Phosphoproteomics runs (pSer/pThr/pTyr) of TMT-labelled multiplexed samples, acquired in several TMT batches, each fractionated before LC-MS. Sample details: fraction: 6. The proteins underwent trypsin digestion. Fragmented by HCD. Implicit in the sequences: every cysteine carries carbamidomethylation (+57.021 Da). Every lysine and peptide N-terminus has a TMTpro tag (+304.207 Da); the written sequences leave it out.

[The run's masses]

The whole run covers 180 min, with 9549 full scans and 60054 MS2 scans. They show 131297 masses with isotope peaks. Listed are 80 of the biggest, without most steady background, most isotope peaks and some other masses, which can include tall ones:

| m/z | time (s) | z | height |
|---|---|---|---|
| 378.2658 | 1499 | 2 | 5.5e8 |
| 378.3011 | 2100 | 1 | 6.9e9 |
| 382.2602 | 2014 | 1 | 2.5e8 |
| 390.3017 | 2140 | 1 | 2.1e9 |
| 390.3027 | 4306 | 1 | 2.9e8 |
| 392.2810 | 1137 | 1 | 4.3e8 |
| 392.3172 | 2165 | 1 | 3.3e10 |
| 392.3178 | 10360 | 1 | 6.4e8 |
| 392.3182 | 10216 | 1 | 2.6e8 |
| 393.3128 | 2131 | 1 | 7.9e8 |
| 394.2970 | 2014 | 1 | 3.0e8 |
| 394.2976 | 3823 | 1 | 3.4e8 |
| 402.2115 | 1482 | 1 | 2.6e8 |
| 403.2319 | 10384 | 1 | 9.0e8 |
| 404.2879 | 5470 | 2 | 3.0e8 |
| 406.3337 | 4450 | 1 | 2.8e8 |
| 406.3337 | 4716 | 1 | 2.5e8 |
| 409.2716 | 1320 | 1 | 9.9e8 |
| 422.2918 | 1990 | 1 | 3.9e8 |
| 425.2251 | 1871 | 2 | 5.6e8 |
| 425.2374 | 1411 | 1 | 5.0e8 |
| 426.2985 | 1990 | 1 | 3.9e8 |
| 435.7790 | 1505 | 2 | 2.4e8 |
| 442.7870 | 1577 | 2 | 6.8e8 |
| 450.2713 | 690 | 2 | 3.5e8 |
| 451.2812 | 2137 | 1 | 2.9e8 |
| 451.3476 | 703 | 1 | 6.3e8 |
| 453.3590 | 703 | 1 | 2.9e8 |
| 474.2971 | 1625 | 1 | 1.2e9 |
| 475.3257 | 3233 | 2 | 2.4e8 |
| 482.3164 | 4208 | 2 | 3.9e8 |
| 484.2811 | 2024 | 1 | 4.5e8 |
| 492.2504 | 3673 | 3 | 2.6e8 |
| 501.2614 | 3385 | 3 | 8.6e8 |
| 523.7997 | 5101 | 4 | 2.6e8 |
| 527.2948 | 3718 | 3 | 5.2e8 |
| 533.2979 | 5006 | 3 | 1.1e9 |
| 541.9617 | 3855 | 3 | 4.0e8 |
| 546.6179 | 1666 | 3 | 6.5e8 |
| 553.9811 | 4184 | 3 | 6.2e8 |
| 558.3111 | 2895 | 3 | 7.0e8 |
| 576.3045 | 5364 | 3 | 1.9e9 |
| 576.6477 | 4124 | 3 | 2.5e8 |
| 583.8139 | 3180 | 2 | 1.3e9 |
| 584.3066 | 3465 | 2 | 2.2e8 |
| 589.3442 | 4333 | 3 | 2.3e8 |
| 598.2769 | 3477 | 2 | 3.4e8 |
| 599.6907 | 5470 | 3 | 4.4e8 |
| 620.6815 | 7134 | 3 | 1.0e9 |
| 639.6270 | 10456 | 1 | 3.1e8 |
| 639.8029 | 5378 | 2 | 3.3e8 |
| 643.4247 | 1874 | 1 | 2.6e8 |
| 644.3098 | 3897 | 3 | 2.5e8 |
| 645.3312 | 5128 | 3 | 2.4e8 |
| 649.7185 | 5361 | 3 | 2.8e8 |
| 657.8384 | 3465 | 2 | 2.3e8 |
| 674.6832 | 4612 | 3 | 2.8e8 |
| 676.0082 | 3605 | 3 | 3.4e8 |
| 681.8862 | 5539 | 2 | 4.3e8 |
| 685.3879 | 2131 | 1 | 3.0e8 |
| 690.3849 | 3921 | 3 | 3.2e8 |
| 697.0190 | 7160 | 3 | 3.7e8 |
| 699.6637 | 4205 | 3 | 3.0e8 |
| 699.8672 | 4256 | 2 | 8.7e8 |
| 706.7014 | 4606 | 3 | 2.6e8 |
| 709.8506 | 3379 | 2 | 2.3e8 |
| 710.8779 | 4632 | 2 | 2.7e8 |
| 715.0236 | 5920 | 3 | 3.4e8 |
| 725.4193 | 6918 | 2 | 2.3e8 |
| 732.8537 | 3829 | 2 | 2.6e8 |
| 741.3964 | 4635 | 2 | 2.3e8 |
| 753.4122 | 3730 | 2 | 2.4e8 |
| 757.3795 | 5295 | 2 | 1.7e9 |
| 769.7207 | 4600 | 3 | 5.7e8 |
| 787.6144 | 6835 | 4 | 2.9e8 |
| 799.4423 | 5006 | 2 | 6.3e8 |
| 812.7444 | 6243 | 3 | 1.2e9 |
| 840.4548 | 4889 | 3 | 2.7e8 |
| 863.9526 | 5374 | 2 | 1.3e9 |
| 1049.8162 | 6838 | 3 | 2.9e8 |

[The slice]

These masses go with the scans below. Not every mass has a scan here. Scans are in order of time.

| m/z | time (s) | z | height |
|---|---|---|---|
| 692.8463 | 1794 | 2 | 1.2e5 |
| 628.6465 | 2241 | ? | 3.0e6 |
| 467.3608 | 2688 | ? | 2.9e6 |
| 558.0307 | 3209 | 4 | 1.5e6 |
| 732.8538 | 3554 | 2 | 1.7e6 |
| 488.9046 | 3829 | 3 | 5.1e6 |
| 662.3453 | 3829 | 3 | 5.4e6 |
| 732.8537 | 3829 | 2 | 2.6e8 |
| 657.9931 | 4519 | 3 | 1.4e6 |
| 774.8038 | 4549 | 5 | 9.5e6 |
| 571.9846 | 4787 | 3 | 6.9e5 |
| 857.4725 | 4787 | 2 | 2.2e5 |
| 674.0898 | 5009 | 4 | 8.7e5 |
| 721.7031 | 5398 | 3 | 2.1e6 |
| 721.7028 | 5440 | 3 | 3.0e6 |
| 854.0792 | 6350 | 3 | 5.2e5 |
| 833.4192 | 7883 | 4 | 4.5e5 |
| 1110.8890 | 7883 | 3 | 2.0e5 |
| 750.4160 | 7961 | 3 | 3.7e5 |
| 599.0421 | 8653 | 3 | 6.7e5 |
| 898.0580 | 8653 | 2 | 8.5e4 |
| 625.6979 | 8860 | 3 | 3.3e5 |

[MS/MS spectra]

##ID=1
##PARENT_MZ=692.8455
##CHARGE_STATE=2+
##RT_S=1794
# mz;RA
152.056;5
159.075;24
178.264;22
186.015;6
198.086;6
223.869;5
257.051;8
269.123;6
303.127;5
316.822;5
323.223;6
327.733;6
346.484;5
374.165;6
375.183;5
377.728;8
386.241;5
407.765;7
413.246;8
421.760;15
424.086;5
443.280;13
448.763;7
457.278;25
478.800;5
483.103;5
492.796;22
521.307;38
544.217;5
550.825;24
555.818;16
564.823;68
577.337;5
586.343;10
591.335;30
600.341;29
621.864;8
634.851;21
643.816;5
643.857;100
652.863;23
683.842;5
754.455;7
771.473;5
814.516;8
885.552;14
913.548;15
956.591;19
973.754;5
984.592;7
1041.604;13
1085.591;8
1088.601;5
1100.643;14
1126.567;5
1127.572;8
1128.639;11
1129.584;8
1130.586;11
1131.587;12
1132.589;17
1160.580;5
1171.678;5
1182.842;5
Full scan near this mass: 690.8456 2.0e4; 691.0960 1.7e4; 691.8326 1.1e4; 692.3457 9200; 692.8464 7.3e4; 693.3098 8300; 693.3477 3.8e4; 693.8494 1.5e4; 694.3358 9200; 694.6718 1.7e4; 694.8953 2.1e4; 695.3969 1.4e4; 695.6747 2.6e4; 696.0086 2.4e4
Proposed sequence: RPAAAAAAGSAS[Phospho] (fairly high)
Ion assignments: y1 186.015, y2 257.051, b5 771.473, b6 2+ 421.760, b7 913.548, b7 2+ 457.278, b8 984.592, b8 2+ 492.796, b9 1041.604, b9 2+ 521.307, b10 1128.639, b10 2+ 564.823, b11 2+ 600.341, y2-H3PO4 159.075, y4-H3PO4 303.127, y5-H3PO4 374.165, b5-NH3 754.455, b6-NH3 2+ 413.246, b7-NH3 2+ 448.763, b10-H2O 2+ 555.818, b11-H2O 2+ 591.335, a7 885.552, a8 956.591, a10 1100.643, p-H3PO4 2+ 643.857, p-H2O 2+ 683.842

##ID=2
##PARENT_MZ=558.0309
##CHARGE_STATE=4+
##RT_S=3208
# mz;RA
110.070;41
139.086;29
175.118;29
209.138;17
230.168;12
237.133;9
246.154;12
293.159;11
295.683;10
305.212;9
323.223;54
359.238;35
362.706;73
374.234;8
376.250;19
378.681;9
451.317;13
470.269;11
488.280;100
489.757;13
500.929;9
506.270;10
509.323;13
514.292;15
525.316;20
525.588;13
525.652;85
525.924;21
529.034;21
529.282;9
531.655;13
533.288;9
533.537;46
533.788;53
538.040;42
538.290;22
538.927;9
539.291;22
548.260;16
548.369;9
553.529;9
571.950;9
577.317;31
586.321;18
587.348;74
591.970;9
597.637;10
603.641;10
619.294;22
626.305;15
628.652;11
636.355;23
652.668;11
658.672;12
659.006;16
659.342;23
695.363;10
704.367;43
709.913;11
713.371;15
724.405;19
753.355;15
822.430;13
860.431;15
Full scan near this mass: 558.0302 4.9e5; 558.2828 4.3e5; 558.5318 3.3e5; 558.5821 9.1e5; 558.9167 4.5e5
Proposed sequence: unidentified

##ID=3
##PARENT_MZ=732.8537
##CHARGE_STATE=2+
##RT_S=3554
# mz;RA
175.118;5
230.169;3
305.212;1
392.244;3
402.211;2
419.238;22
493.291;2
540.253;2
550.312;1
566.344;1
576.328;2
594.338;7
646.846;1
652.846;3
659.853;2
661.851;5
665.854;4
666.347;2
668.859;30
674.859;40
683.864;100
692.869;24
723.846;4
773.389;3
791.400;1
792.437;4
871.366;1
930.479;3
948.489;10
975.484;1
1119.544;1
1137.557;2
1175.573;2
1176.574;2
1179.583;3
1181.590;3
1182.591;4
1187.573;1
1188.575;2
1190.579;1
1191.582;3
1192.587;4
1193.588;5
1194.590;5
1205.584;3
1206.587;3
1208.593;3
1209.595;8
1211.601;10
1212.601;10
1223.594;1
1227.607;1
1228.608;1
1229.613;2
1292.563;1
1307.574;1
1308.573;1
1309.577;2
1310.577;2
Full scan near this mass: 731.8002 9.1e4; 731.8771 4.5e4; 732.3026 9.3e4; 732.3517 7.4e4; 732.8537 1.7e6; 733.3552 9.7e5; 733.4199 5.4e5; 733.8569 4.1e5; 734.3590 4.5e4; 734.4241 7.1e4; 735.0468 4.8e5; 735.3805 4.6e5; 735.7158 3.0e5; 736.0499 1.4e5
Proposed sequence: STTPTSS[Phospho]PFR (fairly high); else STTPTS[Phospho]SPFR (very low)
These differ only in where the modification sits.
Ion assignments (top candidate): y1 175.118, y3 419.238, y7 871.366, b1 392.244, b2 493.291, b3 594.338, b5 792.437, y3-NH3 402.211, y7-H3PO4 773.389, y9-H3PO4 975.484, b3-H2O 576.328, b7-H3PO4 948.489, a3 566.344, p-H3PO4 2+ 683.864, p-H2O 2+ 723.846, cleaved tag 305.212

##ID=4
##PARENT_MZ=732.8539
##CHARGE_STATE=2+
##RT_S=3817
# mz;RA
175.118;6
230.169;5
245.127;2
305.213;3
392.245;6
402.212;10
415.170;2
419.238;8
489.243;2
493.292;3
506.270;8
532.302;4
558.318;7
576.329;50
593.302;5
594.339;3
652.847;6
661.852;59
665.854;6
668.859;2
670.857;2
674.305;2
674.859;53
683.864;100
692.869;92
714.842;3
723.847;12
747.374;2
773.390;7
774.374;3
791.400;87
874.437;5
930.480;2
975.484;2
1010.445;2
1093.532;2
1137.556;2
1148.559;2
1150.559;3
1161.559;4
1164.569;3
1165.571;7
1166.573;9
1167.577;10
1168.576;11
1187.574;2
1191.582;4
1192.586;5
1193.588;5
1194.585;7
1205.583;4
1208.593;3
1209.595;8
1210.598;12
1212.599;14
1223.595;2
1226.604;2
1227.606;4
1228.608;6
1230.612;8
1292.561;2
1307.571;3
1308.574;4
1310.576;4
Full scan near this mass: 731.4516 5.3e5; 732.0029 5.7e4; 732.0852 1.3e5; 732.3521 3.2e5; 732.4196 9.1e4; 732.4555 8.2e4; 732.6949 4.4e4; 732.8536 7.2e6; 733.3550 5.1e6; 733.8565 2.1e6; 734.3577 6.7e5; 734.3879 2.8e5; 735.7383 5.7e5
Same precursor as scan 3, but 4 min later. A modification may sit on another residue here, which would move the fragments between the two sites. Recurring here: scan 3's b1, b2, y1 and y3.
Proposed sequence: STT[Phospho]PTSSPFR (high)
Ion assignments: y1 175.118, y3 419.238, y4 506.270, y5 593.302, y7 791.400, b1 392.245, b2 493.292, b3 674.305, y3-NH3 402.212, y4-NH3 489.243, y7-H2O 773.390, y7-NH3 774.374, y8-H3PO4 874.437, y9-H3PO4 975.484, b3-H3PO4 576.329, p-H3PO4 2+ 683.864, p-H2O 2+ 723.847, int(PF) 245.127, cleaved tag 305.213

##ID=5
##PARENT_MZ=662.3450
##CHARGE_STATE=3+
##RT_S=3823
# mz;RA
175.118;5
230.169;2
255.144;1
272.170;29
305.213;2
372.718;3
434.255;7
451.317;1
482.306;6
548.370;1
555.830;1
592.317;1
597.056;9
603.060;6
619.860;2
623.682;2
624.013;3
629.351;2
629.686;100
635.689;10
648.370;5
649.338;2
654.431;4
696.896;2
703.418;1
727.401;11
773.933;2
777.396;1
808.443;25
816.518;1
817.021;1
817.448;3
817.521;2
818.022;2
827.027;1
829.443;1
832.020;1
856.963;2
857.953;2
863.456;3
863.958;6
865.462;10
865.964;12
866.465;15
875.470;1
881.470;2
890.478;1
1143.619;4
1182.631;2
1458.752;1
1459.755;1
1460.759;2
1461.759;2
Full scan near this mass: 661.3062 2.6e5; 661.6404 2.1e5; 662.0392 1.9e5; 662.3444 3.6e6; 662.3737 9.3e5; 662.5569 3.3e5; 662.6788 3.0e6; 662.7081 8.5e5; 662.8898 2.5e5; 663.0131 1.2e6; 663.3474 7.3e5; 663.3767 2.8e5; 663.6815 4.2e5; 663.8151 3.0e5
Proposed sequence: EPGRPGVLQGPPGS[Phospho]PR (high)
Ion assignments: y1 175.118, y2 272.170, b1 434.255, b4 2+ 372.718, b8 2+ 555.830, b9 2+ 619.860, b10 2+ 648.370, b11 2+ 696.896, b13 2+ 773.933, y2-NH3 255.144, y6-H3PO4 592.317, y7-H3PO4 649.338, y8-H3PO4 777.396, y9-H3PO4 890.478, y12-H3PO4 1143.619, b4-NH3 727.401, b6-NH3 881.470, b14-H3PO4 2+ 808.443, b15-H3PO4 2+ 856.963, p-H3PO4 3+ 629.686, cleaved tag 305.213

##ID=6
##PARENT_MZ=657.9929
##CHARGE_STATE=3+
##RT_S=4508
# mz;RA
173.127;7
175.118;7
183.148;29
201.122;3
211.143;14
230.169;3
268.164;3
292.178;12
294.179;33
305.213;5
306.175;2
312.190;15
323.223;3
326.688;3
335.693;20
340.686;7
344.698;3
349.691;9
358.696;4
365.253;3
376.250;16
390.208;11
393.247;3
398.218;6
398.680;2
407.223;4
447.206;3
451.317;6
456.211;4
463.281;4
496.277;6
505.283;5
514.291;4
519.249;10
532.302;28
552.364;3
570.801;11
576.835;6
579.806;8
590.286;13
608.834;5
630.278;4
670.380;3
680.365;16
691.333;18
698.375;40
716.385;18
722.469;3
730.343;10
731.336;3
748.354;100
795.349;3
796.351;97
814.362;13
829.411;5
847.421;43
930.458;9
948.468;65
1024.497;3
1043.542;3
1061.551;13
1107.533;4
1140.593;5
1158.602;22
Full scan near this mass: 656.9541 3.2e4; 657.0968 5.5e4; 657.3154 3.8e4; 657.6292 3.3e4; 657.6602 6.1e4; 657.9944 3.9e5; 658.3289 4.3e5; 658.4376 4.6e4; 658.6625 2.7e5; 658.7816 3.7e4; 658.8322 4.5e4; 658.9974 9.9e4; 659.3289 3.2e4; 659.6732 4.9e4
Proposed sequence: ASS[Phospho]PSPLTVGTAESQR (high)
Ion assignments: y1 175.118, y3 390.208, y4 519.249, y5 590.286, y6 691.333, y7 748.354, y8 847.421, y9 948.468, y10 1061.551, y11 1158.602, y11 2+ 579.806, b1 376.250, b2 463.281, b3 630.278, b5 814.362, b7 1024.497, y7-H2O 730.343, y8-H2O 829.411, y9-H2O 930.458, y10-H2O 1043.542, y11-H2O 1140.593, y11-H2O 2+ 570.801, b3-H3PO4 532.302, b5-H3PO4 716.385, b5-H2O 796.351, b8-H2O 1107.533, int(TV-CO) 173.127, int(PL-CO) 183.148, int(TV) 201.122, int(PL) 211.143, int(PLT-H2O) 294.179, int(PLT) 312.190, int(PSPLT) 496.277, cleaved tag 305.213

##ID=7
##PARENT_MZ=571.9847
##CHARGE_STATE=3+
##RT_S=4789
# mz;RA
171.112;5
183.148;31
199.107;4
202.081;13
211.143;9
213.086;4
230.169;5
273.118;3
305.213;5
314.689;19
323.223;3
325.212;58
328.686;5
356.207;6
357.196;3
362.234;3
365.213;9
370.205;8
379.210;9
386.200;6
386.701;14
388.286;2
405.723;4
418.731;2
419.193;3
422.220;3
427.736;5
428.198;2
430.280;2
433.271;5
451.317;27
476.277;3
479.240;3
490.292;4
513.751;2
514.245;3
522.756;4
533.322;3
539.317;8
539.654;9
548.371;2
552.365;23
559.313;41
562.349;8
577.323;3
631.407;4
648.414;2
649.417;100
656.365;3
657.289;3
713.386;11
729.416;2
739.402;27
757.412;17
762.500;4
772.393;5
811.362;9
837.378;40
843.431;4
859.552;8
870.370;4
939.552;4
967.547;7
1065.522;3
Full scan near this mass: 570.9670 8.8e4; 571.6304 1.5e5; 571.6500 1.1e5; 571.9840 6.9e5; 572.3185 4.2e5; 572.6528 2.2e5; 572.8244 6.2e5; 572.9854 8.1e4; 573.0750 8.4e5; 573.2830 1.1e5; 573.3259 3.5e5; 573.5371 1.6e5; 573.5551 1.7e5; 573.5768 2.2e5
Proposed sequence: GAGS[Phospho]PTPLPTK (high)
Ion assignments: y1 451.317, y2 552.365, y3 649.417, y3 2+ 325.212, y4 762.500, y5 859.552, y5 2+ 430.280, b1 362.234, b2 433.271, b3 490.292, b4 657.289, b8 1065.522, y3-H2O 631.407, b4-H3PO4 559.313, b5-H3PO4 656.365, b6-H3PO4 757.412, b6-H2O 837.378, b8-H3PO4 967.547, int(PT-CO) 171.112, int(PL-CO) 183.148, int(PT) 199.107, int(PL) 211.143, cleaved tag 305.213

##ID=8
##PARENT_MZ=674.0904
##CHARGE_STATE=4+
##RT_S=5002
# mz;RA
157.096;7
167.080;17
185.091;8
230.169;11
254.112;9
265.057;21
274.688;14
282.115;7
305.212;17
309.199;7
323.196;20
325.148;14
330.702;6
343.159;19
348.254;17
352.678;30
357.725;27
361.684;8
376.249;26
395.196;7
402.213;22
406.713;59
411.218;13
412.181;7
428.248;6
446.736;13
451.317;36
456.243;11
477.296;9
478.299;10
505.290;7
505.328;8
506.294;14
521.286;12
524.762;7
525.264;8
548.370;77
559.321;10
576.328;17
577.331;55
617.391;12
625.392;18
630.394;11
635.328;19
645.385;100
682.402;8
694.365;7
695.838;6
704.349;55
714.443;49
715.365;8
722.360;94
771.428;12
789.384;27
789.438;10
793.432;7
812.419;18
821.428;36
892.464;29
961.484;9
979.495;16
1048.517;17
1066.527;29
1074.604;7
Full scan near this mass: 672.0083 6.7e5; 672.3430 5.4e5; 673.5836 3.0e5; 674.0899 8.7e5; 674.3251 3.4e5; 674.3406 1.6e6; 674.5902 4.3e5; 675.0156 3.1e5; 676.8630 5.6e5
Proposed sequence: TDNSVASSPSSAISTATPS[Phospho]PK (high)
Ion assignments: y1 451.317, y2 548.370, y2 2+ 274.688, y3 715.365, y4 812.419, y4 2+ 406.713, b2 521.286, b3 635.328, b4 722.360, b5 821.428, b6 892.464, b7 979.495, b8 1066.527, y3-H3PO4 617.391, y3-H3PO4 2+ 309.199, y4-H3PO4 714.443, y4-H3PO4 2+ 357.725, y8-H3PO4 1074.604, b4-H2O 704.349, b7-H2O 961.484, b8-H2O 1048.517, a4 694.365, a5 793.432, int(SP-CO) 157.096, int(SP-H2O) 167.080, int(SP) 185.091, int(PS[Phospho]) 265.057, int(ASSP) 343.159, int(PSSAI) 456.243, cleaved tag 305.212

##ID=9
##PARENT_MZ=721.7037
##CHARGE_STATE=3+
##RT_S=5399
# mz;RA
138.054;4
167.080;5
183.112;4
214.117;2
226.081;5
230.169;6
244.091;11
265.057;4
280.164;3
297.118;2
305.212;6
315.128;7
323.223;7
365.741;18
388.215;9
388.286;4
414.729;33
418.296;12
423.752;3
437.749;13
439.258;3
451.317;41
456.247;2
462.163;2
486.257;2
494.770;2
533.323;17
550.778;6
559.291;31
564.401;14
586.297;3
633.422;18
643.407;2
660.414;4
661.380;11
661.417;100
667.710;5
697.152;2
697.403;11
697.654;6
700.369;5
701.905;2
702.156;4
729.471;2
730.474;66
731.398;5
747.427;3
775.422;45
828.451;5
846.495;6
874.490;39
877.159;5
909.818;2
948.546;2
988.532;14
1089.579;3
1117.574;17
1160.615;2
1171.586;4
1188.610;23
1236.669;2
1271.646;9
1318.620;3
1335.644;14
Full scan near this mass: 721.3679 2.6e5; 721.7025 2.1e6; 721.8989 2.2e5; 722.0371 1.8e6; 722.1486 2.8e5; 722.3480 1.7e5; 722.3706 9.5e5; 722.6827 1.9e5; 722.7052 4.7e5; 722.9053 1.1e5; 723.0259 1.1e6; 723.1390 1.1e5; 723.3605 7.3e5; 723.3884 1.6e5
Proposed sequence: LDQNVNEAM[Oxidation]PS[Phospho]LK (high)
Ion assignments: y1 451.317, y2 564.401, y3 731.398, y4 828.451, y4 2+ 414.729, b1 418.296, b2 533.323, b3 661.380, b4 775.422, b5 874.490, b6 988.532, b7 1117.574, b8 1188.610, b9 1335.644, y3-H3PO4 633.422, y4-H3PO4 730.474, y4-H3PO4 2+ 365.741, y5-H3PO4 2+ 439.258, y6-H3PO4 948.546, b8-NH3 1171.586, b9-CH4SO 1271.646, b9-NH3 1318.620, a4 747.427, a5 846.495, a7 1089.579, a8 1160.615, p-CH4SO 3+ 700.369, int(NV) 214.117, int(DQ) 244.091, int(PS[Phospho]) 265.057, int(NEA-H2O) 297.118, int(NEA) 315.128, int(NEAM[Oxidation]) 462.163, cleaved tag 305.212

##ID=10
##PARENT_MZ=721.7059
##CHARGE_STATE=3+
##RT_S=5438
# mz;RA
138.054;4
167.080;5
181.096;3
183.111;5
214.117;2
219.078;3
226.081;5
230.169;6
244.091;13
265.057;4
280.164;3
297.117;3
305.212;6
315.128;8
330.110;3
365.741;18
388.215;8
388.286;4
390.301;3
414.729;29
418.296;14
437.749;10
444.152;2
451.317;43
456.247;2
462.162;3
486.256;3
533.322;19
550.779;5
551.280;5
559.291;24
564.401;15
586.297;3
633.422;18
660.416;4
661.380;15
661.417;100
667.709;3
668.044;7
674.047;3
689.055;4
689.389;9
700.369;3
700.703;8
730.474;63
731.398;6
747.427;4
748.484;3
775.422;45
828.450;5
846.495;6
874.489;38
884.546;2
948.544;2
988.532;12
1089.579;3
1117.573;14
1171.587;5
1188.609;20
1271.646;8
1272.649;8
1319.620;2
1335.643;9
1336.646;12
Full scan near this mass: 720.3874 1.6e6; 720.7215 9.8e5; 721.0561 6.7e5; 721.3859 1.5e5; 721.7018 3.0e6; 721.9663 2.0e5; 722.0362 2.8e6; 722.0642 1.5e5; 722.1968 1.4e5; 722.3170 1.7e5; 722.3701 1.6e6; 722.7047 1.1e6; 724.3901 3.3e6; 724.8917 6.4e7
The same precursor as scan 9. The peaks in common include that scan's b7, b8, b9, y1, y2, y3, y4 and y4 2+.
Proposed sequence: LDQNVNEAM[Oxidation]PS[Phospho]LK (high)
Ion assignments: y1 451.317, y2 564.401, y3 731.398, y4 828.450, y4 2+ 414.729, b1 418.296, b2 533.322, b3 661.380, b4 775.422, b5 874.489, b6 988.532, b7 1117.573, b8 1188.609, b9 1335.643, y3-H3PO4 633.422, y4-H3PO4 730.474, y4-H3PO4 2+ 365.741, y6-H3PO4 948.544, b8-NH3 1171.587, b9-CH4SO 1271.646, a1 390.301, a4 747.427, a5 846.495, a7 1089.579, p-CH4SO 3+ 700.369, int(NV) 214.117, int(AM[Oxidation]) 219.078, int(DQ) 244.091, int(PS[Phospho]) 265.057, int(NEA-H2O) 297.117, int(NEA) 315.128, int(NEAM[Oxidation]) 462.162, cleaved tag 305.212, b9-CH4SO isotope 1272.649, b9 isotope 1336.646

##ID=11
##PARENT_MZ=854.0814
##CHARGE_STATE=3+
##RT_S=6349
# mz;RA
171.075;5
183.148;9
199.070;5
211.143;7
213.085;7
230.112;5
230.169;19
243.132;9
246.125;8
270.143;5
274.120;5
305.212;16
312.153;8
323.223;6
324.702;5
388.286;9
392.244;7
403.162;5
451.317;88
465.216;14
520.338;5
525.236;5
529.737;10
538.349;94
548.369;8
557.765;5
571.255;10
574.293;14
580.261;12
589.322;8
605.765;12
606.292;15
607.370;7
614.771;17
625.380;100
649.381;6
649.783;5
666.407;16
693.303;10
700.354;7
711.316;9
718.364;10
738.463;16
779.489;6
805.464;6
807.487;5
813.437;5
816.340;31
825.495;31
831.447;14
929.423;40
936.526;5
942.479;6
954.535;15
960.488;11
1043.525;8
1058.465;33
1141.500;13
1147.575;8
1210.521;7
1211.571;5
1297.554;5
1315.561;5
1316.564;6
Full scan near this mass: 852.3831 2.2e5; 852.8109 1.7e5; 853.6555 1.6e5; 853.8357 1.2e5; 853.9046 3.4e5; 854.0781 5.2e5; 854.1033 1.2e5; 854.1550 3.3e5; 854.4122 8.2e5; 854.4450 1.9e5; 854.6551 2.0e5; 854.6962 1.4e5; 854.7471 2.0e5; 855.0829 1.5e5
Proposed sequence: SS[Phospho]QEIETSSCLESLSSK (fairly high)
Ion assignments: y1 451.317, y2 538.349, y3 625.380, y4 738.463, y5 825.495, y6 954.535, b1 392.244, b4 816.340, b5 929.423, b6 1058.465, y2-H2O 520.338, y3-H2O 607.370, y5-H2O 807.487, y6-H2O 936.526, b3-H3PO4 589.322, b4-H3PO4 718.364, b5-H3PO4 831.447, b6-H3PO4 960.488, b7-H2O 1141.500, b9-H2O 1315.561, int(EI) 243.132, int(CL-CO) 246.125, int(CL) 274.120, int(CLE) 403.162, cleaved tag 305.212, b9-H2O isotope 1316.564

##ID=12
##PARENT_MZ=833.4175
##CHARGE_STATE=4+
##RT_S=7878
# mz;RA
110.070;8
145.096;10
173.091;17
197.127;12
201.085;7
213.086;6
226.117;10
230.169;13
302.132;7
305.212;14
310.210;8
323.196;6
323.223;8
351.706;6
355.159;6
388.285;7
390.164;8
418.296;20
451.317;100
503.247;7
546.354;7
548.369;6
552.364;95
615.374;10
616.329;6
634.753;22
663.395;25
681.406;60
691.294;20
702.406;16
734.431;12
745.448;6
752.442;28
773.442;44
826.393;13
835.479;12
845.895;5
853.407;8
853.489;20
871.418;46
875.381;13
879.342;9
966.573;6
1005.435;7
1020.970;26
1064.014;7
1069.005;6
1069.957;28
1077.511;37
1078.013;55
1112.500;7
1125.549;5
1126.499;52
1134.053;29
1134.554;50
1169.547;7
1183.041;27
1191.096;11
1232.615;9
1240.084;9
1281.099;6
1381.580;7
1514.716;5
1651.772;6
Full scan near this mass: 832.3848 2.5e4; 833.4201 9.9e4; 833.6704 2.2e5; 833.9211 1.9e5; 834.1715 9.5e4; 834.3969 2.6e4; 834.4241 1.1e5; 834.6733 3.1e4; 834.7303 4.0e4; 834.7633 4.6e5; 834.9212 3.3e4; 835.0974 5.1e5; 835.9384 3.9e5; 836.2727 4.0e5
Proposed sequence: IQS[Phospho]SAPQEEEEHPYELLLTAETK (fairly high); else IQSS[Phospho]APQEEEEHPYELLLTAETK (very low)
These differ only in where the modification sits.
Ion assignments (top candidate): y1 451.317, y2 552.364, y3 681.406, y4 752.442, y5 853.489, y6 966.573, b1 418.296, b2 546.354, b5 871.418, b12 2+ 875.381, b14 2+ 1005.435, b15 2+ 1069.957, b16 2+ 1126.499, b17 2+ 1183.041, y3-H2O 663.395, y4-H2O 734.431, y5-H2O 835.479, b3-H3PO4 615.374, b4-H3PO4 702.406, b5-H3PO4 773.442, b5-H2O 853.407, b11-H3PO4 1514.716, b12-H3PO4 1651.772, b12-H3PO4 2+ 826.393, b15-H3PO4 2+ 1020.970, b16-H3PO4 2+ 1077.511, b17-H3PO4 2+ 1134.053, b19-H2O 2+ 1281.099, int(TA-CO) 145.096, int(TA) 173.091, int(AE) 201.085, int(PQ) 226.117, int(TAE) 302.132, int(PQE) 355.159, int(PYE) 390.164, int(PYEL) 503.247, int(PYELL) 616.329, H immonium 110.070, cleaved tag 305.212, b16-H3PO4 2+ isotope 1078.013, b17-H3PO4 2+ isotope 1134.554

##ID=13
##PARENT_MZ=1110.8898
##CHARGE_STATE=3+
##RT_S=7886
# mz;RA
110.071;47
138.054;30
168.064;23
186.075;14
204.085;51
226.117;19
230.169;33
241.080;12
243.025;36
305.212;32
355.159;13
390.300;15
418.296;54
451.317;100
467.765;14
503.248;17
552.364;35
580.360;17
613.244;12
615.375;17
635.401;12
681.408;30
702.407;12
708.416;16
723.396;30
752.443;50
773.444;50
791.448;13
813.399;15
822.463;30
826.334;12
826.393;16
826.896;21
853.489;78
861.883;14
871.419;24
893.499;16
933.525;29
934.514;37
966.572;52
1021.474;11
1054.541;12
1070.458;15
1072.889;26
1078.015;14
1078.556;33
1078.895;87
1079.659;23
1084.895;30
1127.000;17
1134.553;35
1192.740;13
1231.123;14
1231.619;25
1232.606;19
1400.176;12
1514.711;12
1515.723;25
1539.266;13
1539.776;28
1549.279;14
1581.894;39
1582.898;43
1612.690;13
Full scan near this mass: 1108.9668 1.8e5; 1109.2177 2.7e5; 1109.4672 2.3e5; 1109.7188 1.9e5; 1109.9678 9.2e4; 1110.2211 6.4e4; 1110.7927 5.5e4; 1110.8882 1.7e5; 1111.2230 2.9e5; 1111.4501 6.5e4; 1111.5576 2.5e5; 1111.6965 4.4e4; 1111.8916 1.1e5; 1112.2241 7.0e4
Same neutral mass as scan 12, in a different charge state and at about the same time. The peaks in common include that scan's b1, b5, y1, y2, y3, y4, y5 and y6.
Proposed sequence: IQS[Phospho]SAPQEEEEHPYELLLTAETK (medium); else IQSS[Phospho]APQEEEEHPYELLLTAETK (very low)
These differ only in where the modification sits.
Ion assignments (top candidate): y1 451.317, y2 552.364, y3 681.408, y4 752.443, y5 853.489, y6 966.572, y7 1079.659, y8 1192.740, y11 1581.894, y11 2+ 791.448, b1 418.296, b5 871.419, b11 1612.690, b3-H3PO4 615.375, b4-H3PO4 702.407, b5-H3PO4 773.444, b11-H3PO4 1514.711, b12-H3PO4 2+ 826.393, a1 390.300, int(PQ) 226.117, int(PQE) 355.159, int(PYEL) 503.248, int(PQEEE) 613.244, H immonium 110.071, cleaved tag 305.212, b12-H3PO4 2+ isotope 826.896, y11 isotope 1582.898

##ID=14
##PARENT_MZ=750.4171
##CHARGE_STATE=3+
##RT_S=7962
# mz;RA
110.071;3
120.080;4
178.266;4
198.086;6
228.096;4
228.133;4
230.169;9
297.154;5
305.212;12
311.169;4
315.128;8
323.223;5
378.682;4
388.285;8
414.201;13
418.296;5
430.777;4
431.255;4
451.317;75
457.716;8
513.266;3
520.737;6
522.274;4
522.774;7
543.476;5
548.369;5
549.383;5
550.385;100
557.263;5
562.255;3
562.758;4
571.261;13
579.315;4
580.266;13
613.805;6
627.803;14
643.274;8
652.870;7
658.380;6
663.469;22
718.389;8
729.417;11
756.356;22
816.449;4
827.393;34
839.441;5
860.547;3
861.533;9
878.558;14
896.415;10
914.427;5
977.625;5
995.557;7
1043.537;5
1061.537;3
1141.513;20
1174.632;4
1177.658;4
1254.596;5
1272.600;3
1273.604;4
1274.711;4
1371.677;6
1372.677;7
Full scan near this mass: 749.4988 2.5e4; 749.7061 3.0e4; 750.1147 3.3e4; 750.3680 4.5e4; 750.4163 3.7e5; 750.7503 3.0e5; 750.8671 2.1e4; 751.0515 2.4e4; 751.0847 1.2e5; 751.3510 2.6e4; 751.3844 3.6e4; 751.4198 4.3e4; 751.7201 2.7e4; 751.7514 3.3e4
Proposed sequence: GS[Phospho]GGLASSGTLVQSIVK (high)
Ion assignments: y1 451.317, y2 550.385, y3 663.469, y5 878.558, y6 977.625, b4 643.274, b5 756.356, b6 827.393, b7 914.427, b11 1272.600, b12 1371.677, y5-H2O 860.547, y5-NH3 861.533, y5-H2O 2+ 430.777, b2-H3PO4 431.255, b5-H3PO4 658.380, b6-H3PO4 729.417, b7-H3PO4 816.449, b7-H2O 896.415, b10-H2O 1141.513, b11-H3PO4 1174.632, b11-H2O 1254.596, int(VQ) 228.133, cleaved tag 305.212, b11 isotope 1273.604, b12 isotope 1372.677

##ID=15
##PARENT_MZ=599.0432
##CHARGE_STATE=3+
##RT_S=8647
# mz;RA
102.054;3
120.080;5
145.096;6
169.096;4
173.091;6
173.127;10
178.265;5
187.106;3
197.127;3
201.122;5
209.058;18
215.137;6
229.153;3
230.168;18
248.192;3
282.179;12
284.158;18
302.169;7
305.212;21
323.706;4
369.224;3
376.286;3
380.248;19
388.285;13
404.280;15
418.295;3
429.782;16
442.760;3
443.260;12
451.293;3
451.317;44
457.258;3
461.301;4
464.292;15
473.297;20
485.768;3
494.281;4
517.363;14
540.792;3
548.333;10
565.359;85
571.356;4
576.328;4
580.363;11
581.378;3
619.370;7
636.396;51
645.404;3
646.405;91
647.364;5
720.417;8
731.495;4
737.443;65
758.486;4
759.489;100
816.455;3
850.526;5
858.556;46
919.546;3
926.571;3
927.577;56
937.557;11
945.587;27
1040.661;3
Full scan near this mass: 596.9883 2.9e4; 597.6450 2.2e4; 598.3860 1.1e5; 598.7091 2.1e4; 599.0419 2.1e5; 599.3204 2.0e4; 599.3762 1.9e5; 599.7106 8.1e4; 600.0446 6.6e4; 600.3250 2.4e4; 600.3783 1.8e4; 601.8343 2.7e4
Proposed sequence: VLELVSITANK (high)
Ion assignments: y1 451.317, y2 565.359, y3 636.396, y4 737.443, y4 2+ 369.224, y5 850.526, y6 937.557, b1 404.280, b2 517.363, b3 646.405, b4 759.489, b5 858.556, b6 945.587, y2-NH3 548.333, y3-NH3 619.370, y4-NH3 720.417, y6-H2O 919.546, b6-H2O 927.577, b7-H2O 1040.661, a1 376.286, a4 731.495, int(TA-CO) 145.096, int(VS-H2O) 169.096, int(TA) 173.091, int(SI-CO) 173.127, int(VS) 187.106, int(IT-H2O) 197.127, int(SI) 201.122, int(IT) 215.137, int(SIT-H2O) 284.158, int(SIT) 302.169, E immonium 102.054, cleaved tag 305.212

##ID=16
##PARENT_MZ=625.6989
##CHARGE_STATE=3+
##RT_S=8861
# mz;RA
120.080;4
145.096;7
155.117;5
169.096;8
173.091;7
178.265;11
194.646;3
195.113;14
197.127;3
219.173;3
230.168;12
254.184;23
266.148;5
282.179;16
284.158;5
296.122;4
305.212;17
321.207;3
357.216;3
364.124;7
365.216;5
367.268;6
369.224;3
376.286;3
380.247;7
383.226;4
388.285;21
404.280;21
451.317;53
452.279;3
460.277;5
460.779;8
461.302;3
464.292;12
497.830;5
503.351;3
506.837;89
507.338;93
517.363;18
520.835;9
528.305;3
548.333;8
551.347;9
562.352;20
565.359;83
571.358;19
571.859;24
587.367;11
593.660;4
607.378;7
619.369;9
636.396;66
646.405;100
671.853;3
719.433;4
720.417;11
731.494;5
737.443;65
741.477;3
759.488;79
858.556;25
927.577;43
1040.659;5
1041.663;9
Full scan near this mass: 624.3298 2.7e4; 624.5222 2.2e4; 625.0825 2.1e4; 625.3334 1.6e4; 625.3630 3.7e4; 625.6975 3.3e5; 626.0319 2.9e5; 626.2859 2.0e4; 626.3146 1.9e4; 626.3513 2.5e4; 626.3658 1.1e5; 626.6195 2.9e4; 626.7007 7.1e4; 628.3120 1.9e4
Against scan 15, the neutral mass is about 79.97 Da heavier. Shared peaks include scan 15's b3, b4, b5, y1, y2, y3, y4 and y4 2+.
Proposed sequence: VLELVS[Phospho]ITANK (high)
Ion assignments: y1 451.317, y2 565.359, y3 636.396, y4 737.443, y4 2+ 369.224, b1 404.280, b2 517.363, b3 646.405, b4 759.488, b5 858.556, y2-NH3 548.333, y3-NH3 619.369, y4-H2O 719.433, y4-NH3 720.417, y6-H3PO4 2+ 460.277, b4-H2O 741.477, b6-H3PO4 927.577, b7-H3PO4 1040.659, a1 376.286, a4 731.494, int(TA-CO) 145.096, int(TA) 173.091, cleaved tag 305.212

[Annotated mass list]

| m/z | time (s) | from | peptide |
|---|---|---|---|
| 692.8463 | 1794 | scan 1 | RPAAAAAAGSAS[Phospho] |
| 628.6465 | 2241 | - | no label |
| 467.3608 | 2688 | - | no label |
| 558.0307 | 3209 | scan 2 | no label |
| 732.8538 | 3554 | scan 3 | STTPTSS[Phospho]PFR (site uncertain) |
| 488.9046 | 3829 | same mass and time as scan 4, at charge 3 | STT[Phospho]PTSSPFR |
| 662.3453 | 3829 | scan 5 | EPGRPGVLQGPPGS[Phospho]PR |
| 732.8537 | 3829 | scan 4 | STT[Phospho]PTSSPFR |
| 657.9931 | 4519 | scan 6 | ASS[Phospho]PSPLTVGTAESQR |
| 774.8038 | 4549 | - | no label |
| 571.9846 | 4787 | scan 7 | GAGS[Phospho]PTPLPTK |
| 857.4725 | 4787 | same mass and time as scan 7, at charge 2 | GAGS[Phospho]PTPLPTK |
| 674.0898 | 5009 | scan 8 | TDNSVASSPSSAISTATPS[Phospho]PK |
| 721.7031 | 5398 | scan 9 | LDQNVNEAM[Oxidation]PS[Phospho]LK |
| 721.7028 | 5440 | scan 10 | LDQNVNEAM[Oxidation]PS[Phospho]LK |
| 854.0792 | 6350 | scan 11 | SS[Phospho]QEIETSSCLESLSSK |
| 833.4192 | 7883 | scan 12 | IQS[Phospho]SAPQEEEEHPYELLLTAETK (site uncertain) |
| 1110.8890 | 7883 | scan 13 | IQS[Phospho]SAPQEEEEHPYELLLTAETK (site uncertain) |
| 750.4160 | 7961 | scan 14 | GS[Phospho]GGLASSGTLVQSIVK |
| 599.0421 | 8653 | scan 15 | VLELVSITANK |
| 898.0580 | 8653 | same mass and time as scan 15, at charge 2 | VLELVSITANK |
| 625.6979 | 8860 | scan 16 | VLELVS[Phospho]ITANK |